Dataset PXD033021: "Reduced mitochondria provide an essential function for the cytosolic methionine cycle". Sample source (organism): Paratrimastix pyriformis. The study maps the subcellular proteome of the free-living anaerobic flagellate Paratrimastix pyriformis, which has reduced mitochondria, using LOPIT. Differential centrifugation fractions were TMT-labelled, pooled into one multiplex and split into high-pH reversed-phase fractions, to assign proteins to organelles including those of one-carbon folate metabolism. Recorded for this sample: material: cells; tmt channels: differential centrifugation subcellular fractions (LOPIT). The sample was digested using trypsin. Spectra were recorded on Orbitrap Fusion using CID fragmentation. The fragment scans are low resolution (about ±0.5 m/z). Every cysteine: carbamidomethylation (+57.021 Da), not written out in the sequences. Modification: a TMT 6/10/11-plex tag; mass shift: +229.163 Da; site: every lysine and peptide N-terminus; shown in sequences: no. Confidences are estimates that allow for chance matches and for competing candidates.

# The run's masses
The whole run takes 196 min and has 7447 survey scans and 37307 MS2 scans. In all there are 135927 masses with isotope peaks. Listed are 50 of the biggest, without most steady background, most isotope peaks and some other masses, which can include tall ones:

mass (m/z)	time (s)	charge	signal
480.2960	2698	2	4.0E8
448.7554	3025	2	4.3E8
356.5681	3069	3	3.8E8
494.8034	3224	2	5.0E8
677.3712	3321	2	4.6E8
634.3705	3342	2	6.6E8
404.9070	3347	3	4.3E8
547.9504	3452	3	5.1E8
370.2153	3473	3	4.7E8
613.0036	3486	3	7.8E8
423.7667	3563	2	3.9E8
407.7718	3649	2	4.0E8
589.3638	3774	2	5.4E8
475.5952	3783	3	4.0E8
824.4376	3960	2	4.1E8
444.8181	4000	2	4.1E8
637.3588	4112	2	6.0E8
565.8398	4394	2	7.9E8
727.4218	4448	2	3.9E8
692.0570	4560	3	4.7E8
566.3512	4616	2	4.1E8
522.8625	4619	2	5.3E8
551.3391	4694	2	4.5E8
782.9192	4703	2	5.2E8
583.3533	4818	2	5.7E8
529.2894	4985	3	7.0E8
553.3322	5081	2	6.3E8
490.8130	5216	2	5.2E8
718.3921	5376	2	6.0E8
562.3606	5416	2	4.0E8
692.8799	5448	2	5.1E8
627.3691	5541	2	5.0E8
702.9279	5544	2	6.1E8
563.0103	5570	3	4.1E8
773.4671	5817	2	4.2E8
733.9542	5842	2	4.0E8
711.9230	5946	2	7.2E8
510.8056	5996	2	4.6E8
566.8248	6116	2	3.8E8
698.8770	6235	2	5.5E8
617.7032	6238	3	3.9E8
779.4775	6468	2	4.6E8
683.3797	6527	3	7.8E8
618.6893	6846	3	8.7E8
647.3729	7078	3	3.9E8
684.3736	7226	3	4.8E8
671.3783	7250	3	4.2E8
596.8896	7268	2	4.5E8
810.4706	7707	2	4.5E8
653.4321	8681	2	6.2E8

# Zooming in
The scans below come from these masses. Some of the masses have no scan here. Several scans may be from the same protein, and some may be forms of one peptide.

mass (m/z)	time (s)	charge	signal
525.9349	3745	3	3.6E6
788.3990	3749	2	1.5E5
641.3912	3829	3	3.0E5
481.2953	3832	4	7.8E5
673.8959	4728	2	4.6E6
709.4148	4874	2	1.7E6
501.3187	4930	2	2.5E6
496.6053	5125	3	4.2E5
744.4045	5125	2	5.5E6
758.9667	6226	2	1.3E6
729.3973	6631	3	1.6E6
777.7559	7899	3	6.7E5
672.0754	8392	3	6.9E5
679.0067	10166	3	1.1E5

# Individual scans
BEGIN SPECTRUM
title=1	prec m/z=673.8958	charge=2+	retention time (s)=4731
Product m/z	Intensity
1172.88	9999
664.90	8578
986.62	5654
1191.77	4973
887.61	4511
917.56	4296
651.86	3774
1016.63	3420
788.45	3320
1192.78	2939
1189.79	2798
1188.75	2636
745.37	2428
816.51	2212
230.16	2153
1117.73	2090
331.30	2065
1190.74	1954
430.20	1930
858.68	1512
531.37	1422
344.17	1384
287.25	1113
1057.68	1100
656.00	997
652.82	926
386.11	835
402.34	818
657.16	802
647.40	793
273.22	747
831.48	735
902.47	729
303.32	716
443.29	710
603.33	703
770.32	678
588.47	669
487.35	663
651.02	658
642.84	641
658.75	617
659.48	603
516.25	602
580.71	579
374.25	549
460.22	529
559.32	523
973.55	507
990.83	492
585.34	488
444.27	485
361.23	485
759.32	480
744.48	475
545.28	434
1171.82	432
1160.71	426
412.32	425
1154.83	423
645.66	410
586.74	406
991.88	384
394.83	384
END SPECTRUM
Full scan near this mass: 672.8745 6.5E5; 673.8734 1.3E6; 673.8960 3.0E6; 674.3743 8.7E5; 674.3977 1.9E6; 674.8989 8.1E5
Top candidate: TVTGSLVVADR
How sure: firm
Explained peaks: 1172.88 = b10, 664.90 = parent-H2O 2+, 986.62 = b8, 887.61 = b7, 917.56 = y9, 1016.63 = y10, 788.45 = b6, 816.51 = y8, 331.30 = b1, 430.20 = b2, 531.37 = b3, 344.17 = y3-NH3, 1057.68 = b9, 402.34 = a2, 647.40 = a5, 273.22 = y2-NH3, 303.32 = a1, 443.29 = y4-NH3, 588.47 = b4, 460.22 = y4, 559.32 = y5, 361.23 = y3, 412.32 = b2-H2O, 1154.83 = b10-H2O

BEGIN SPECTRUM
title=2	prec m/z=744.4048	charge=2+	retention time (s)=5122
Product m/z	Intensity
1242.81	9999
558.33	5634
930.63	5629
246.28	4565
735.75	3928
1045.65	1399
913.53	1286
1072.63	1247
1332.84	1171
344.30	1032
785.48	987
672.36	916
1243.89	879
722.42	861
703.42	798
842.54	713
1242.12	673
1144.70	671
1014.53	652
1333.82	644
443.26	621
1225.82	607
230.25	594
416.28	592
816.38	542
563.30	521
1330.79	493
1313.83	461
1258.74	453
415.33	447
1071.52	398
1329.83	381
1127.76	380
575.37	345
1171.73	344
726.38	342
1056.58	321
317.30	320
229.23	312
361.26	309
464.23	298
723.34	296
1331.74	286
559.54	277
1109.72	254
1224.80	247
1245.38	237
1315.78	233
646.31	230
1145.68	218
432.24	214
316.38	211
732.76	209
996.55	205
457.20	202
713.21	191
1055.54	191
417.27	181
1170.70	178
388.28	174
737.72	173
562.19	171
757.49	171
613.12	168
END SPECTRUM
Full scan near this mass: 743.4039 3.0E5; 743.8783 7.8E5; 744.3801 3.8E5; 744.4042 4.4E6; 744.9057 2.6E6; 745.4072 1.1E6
Top candidate: NVDNLGATLDAR
How sure: firm
Explained peaks: 1242.81 = b10, 558.33 = b3, 930.63 = y9, 246.28 = y2, 735.75 = parent-H2O 2+, 1045.65 = y10, 913.53 = b7, 344.30 = b1, 785.48 = b5, 672.36 = b4, 1243.89 = b10 M+1, 703.42 = y7, 842.54 = b6, 1144.70 = y11, 1014.53 = b8, 443.26 = b2, 1225.82 = b10-NH3, 816.38 = y8, 1313.83 = b11, 415.33 = a2, 575.37 = y5, 229.23 = y2-NH3, 361.26 = y3, 1109.72 = b9-H2O, 1224.80 = b10-H2O, 646.31 = y6, 1145.68 = y11 M+1, 316.38 = a1, 996.55 = b8-H2O

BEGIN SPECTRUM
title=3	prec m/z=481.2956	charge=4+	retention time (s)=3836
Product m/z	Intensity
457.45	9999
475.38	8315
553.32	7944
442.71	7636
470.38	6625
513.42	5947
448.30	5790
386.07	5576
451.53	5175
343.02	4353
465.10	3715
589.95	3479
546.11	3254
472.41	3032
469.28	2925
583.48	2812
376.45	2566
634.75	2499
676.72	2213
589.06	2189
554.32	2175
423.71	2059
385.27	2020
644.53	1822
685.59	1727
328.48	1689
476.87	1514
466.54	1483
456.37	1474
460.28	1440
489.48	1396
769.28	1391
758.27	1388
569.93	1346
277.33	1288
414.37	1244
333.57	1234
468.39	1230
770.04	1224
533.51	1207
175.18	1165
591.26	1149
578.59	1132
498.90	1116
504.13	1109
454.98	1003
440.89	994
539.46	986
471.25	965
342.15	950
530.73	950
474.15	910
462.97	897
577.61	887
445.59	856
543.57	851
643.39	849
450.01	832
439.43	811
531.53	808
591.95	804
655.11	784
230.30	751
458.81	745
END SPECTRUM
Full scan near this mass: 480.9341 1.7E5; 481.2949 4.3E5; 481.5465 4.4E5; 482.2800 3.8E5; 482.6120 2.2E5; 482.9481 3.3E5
Top candidate: RGPKEELTPAPLR
How sure: firm
Explained peaks: 457.45 = b8 3+, 553.32 = y5, 386.07 = b1 or b6 3+, 554.32 = y5 M+1, 385.27 = y3, 685.59 = b8 2+, 476.87 = parent-H2O 4+, 456.37 = y4, 175.18 = y1, 578.59 = b6 2+

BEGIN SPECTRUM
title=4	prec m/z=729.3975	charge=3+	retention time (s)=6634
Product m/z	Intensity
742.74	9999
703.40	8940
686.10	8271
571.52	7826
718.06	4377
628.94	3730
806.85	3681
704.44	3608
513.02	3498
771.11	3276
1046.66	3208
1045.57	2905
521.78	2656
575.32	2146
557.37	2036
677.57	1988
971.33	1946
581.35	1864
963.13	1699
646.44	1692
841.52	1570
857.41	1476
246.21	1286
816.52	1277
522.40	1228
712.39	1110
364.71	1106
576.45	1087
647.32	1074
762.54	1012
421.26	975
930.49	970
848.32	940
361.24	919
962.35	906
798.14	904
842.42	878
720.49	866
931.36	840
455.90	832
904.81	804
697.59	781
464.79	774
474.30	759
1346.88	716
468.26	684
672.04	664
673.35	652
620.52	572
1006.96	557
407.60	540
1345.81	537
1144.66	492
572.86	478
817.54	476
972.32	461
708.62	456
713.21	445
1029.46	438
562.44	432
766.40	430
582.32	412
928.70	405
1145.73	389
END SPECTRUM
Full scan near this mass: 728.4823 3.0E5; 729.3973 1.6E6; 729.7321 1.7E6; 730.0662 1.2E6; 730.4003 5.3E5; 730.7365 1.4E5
Against scan 2, the neutral mass is about 698.38 Da heavier. Recurring here: scan 2's y3, y5, y6, y7, y8, y9, y10 and y11.
Top candidate: THIFISNVDNLGATLDAR
How sure: firm
Explained peaks: 742.74 = b11 2+, 703.40 = y7, 686.10 = b10 2+, 571.52 = b8 2+, 628.94 = b9 2+, 806.85 = b13 2+, 704.44 = y7 M+1, 771.11 = b12 2+, 1045.57 = y10, 521.78 = b7 2+, 575.32 = y5, 557.37 = y5-H2O, 971.33 = b16 2+, 581.35 = b3, 646.44 = y6, 841.52 = b5, 857.41 = b14 2+, 246.21 = y2, 816.52 = y8, 364.71 = b4 2+, 576.45 = y5 M+1, 421.26 = b5 2+, 930.49 = y9, 361.24 = y3, 842.42 = b5 M+1, 464.79 = b6 2+, 474.30 = y4, 468.26 = b2, 673.35 = y13 2+, 1345.81 = y13, 1144.66 = y11, 572.86 = y11 2+, 817.54 = y8 M+1, 582.32 = b3 M+1, 1145.73 = y11 M+1

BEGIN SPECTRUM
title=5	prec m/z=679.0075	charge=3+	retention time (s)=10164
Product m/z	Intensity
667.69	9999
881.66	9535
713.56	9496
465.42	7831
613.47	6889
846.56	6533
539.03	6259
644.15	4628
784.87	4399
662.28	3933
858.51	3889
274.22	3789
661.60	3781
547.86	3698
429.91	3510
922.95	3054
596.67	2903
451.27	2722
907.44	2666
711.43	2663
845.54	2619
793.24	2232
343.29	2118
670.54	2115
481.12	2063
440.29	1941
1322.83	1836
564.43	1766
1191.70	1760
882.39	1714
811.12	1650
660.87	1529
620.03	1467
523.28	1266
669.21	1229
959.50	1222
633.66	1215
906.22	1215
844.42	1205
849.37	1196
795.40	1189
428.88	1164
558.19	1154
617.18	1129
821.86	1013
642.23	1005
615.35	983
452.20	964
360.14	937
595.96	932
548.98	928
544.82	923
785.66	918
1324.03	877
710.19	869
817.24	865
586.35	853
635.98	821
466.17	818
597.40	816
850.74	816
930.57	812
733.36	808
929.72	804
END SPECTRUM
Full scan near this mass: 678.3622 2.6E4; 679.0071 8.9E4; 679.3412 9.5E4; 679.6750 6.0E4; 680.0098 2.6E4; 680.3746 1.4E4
Top candidate: LPDGVFAFDMPAEAAPAS
How sure: firm
Explained peaks: 881.66 = b15 2+, 713.56 = y8, 465.42 = b7 2+, 539.03 = b8 2+, 662.28 = b10 2+, 858.51 = b6, 274.22 = y3, 429.91 = b6 2+, 596.67 = b9 2+, 711.43 = b5, 343.29 = b1, 440.29 = b2, 1322.83 = b10, 1191.70 = b9, 959.50 = y10, 844.42 = y9

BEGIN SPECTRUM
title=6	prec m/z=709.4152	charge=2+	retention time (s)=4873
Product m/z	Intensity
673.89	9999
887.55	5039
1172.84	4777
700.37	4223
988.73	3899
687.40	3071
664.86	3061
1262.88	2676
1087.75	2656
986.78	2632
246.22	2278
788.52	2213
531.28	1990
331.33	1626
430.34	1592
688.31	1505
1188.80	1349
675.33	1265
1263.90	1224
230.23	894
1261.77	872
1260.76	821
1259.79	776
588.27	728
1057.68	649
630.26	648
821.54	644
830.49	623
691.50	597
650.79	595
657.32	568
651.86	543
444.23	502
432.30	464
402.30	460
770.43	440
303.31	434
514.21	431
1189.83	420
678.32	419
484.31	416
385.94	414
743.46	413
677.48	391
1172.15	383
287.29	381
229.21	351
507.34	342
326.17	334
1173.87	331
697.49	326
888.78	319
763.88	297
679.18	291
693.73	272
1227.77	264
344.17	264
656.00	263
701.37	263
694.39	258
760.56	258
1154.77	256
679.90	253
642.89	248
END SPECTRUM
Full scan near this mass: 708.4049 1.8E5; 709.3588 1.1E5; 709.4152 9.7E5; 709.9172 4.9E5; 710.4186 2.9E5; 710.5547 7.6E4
Against scan 1, this peptide measures about 71.04 Da heavier. Shared peaks include scan 1's b1, b2, b4, b6, b8, b9 and b10. Moved by the same mass: that scan's y3 to 432.30 (y4 here), y5 to 630.26 (y6 here), y8 to 887.55 (y9 here), y9 to 988.73 (y10 here), y10 to 1087.75 (y11 here).
Top candidate: TVTGSLVVADRA
How sure: firm
Explained peaks: 887.55 = y9, 1172.84 = b10, 700.37 = parent-H2O 2+, 988.73 = y10, 664.86 = b11 2+, 1087.75 = y11, 986.78 = b8, 246.22 = y2, 788.52 = b6, 531.28 = y5 or b3, 331.33 = b1, 430.34 = b2, 675.33 = b5, 588.27 = b4, 1057.68 = b9, 630.26 = y6, 830.49 = y8, 657.32 = b5-H2O, 432.30 = y4, 402.30 = a2, 770.43 = b6-H2O, 303.31 = a1, 743.46 = y7, 229.21 = y2-NH3, 1173.87 = b10 M+1, 344.17 = y3-NH3, 760.56 = a6, 1154.77 = b10-H2O

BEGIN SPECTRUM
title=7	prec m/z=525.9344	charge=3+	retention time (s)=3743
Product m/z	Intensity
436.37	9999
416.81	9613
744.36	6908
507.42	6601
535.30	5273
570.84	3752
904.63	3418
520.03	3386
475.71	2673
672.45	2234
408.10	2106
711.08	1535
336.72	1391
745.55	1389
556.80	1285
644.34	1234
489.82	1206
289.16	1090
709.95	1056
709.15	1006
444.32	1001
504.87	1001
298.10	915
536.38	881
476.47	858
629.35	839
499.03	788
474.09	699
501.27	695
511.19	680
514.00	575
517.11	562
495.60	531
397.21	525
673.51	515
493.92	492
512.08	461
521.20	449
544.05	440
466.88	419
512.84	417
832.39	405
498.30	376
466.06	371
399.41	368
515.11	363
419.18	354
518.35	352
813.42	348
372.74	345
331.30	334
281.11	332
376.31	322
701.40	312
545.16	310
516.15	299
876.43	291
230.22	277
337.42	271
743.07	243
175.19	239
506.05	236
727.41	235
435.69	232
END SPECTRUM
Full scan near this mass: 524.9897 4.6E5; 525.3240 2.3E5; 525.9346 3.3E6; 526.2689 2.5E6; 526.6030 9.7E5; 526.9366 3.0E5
Top candidate: TIGQDCHVFGGR
How sure: firm
Explained peaks: 436.37 = y4, 416.81 = y7 2+, 744.36 = b5, 535.30 = y5, 570.84 = b8 2+, 904.63 = b6, 520.03 = parent-H2O 3+, 672.45 = y6, 336.72 = y6 2+, 745.55 = b5 M+1, 644.34 = b9 2+, 289.16 = y3, 444.32 = b2, 536.38 = y5 M+1, 629.35 = b4, 501.27 = b3, 673.51 = y6 M+1, 832.39 = y7, 419.18 = y4-NH3, 331.30 = b1, 701.40 = b11 2+, 175.19 = y1, 727.41 = b5-NH3

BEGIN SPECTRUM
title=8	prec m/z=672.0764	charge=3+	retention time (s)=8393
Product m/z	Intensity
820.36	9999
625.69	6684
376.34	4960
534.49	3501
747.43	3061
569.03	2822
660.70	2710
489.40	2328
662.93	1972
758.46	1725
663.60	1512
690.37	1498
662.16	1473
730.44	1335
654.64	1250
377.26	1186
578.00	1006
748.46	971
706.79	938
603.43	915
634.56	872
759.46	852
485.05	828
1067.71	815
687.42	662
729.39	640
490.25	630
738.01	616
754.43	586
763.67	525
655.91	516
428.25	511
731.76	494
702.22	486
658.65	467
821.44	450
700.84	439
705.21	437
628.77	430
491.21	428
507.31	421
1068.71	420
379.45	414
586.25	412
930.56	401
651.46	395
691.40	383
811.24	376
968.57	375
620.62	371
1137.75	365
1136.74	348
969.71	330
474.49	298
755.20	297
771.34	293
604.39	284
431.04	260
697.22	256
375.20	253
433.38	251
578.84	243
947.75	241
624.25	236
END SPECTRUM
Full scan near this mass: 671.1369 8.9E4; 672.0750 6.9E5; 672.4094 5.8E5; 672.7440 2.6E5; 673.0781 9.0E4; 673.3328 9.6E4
Top candidate: NFPVAPLVSLGSNIK
How sure: firm
Explained peaks: 820.36 = b14 2+, 625.69 = b10-H2O 2+, 376.34 = y1, 534.49 = b8 2+, 747.43 = y5, 569.03 = b9-H2O 2+, 489.40 = y2, 662.93 = b11 2+, 758.46 = b5, 690.37 = y4, 730.44 = y5-NH3 or a5, 377.26 = y1 M+1, 578.00 = b9 2+, 748.46 = y5 M+1, 706.79 = b12 2+, 603.43 = y3, 634.56 = b10 2+, 759.46 = b5 M+1, 485.05 = b7 2+, 1067.71 = b8, 687.42 = b4, 490.25 = y2 M+1, 1068.71 = b8 M+1, 691.40 = y4 M+1, 968.57 = b7, 474.49 = y7 2+, 604.39 = y3 M+1

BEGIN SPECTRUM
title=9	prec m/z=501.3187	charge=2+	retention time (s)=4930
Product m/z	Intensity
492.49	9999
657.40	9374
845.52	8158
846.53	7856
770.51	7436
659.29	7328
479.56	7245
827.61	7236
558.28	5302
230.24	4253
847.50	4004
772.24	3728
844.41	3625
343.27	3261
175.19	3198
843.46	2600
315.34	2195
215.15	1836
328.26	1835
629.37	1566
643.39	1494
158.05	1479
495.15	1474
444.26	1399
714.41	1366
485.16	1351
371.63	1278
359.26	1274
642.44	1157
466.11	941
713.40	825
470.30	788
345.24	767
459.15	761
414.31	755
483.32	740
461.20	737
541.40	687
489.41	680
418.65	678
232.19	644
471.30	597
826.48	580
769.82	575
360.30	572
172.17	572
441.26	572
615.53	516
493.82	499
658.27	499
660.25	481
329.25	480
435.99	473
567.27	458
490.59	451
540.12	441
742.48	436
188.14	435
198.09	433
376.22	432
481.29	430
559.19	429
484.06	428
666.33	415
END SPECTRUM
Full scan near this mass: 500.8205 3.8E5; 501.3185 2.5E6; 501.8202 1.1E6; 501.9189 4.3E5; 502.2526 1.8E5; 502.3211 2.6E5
Top candidate: LTNVLGR
How sure: good
Explained peaks: 492.49 = parent-H2O 2+, 657.40 = b4, 770.51 = b5, 659.29 = y6, 827.61 = b6, 558.28 = y5 or b3, 343.27 = b1, 175.19 = y1, 315.34 = a1, 215.15 = y2-NH3, 328.26 = y3-NH3, 629.37 = a4, 158.05 = y1-NH3, 444.26 = b2 or y4, 345.24 = y3, 232.19 = y2, 658.27 = b4 M+1, 660.25 = y6 M+1, 742.48 = a5

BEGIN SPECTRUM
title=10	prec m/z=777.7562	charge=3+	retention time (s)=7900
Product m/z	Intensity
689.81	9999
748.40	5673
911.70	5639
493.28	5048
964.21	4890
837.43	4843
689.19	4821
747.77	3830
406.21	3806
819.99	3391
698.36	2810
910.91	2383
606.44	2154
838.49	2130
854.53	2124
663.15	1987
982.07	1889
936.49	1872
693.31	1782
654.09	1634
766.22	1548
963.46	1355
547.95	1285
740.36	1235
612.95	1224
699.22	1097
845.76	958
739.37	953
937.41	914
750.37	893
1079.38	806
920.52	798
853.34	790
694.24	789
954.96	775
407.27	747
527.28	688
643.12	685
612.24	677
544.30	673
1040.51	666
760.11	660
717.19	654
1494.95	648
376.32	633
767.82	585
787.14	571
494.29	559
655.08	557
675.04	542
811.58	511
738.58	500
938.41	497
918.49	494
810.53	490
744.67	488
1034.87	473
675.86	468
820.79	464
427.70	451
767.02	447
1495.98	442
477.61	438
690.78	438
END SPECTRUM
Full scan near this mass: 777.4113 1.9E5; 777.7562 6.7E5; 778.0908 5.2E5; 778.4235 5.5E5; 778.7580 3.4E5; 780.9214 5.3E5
Top candidate: VGGTPVLQLETAVGSSISCAR
How sure: firm
Explained peaks: 748.40 = b13 2+, 493.28 = y4, 837.43 = y8, 406.21 = y3, 819.99 = b15 2+, 698.36 = b12 2+, 606.44 = y5, 838.49 = y8 M+1, 854.53 = b16-H2O 2+, 663.15 = b11 2+, 936.49 = y9, 693.31 = y6, 654.09 = b11-H2O 2+, 963.46 = b18 2+, 547.95 = b9 2+, 740.36 = y14 2+ or b6, 845.76 = y16 2+, 937.41 = y9 M+1, 1079.38 = b20 2+, 694.24 = y6 M+1, 407.27 = y3 M+1, 544.30 = b4, 1494.95 = b13, 494.29 = y4 M+1, 918.49 = y9-H2O, 1495.98 = b13 M+1

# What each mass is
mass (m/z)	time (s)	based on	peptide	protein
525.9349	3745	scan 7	TIGQDCHVFGGR	UTP--glucose-1-phosphate uridylyltransferase (A0ABQ8UMH6)
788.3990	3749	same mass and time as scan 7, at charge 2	TIGQDCHVFGGR	UTP--glucose-1-phosphate uridylyltransferase (A0ABQ8UMH6)
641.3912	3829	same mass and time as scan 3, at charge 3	RGPKEELTPAPLR	U3 small nucleolar RNA-associated protein 5 (A0ABQ8UPP3)
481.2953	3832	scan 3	RGPKEELTPAPLR	U3 small nucleolar RNA-associated protein 5 (A0ABQ8UPP3)
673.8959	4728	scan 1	TVTGSLVVADR	UTP--glucose-1-phosphate uridylyltransferase (A0ABQ8UMH6)
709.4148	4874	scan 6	TVTGSLVVADRA	UTP--glucose-1-phosphate uridylyltransferase (A0ABQ8UMH6)
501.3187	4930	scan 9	LTNVLGR	UTP--glucose-1-phosphate uridylyltransferase (A0ABQ8UMH6)
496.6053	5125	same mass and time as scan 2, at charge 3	NVDNLGATLDAR	UTP--glucose-1-phosphate uridylyltransferase (A0ABQ8UMH6)
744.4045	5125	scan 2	NVDNLGATLDAR	UTP--glucose-1-phosphate uridylyltransferase (A0ABQ8UMH6)
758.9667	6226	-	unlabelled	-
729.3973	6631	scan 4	THIFISNVDNLGATLDAR	UTP--glucose-1-phosphate uridylyltransferase (A0ABQ8UMH6)
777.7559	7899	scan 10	VGGTPVLQLETAVGSSISCAR	UTP--glucose-1-phosphate uridylyltransferase (A0ABQ8UMH6)
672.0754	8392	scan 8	NFPVAPLVSLGSNIK	UTP--glucose-1-phosphate uridylyltransferase (A0ABQ8UMH6)
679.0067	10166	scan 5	LPDGVFAFDMPAEAAPAS	U3 small nucleolar RNA-associated protein 5 (A0ABQ8UPP3)

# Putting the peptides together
- Scans 1, 2, 4, 6, 7, 8, 9 and 10: 8 peptides of UTP--glucose-1-phosphate uridylyltransferase (PAPYR_4416, A0ABQ8UMH6). These scans cover residues 208-225, 318-338, 382-396, 457-468 and 859-877 of its 969 residues.
- Scans 3 and 5: 2 peptides of U3 small nucleolar RNA-associated protein 5 (PAPYR_4432, A0ABQ8UPP3). These scans cover residues 248-260 and 323-340 of its 883 residues.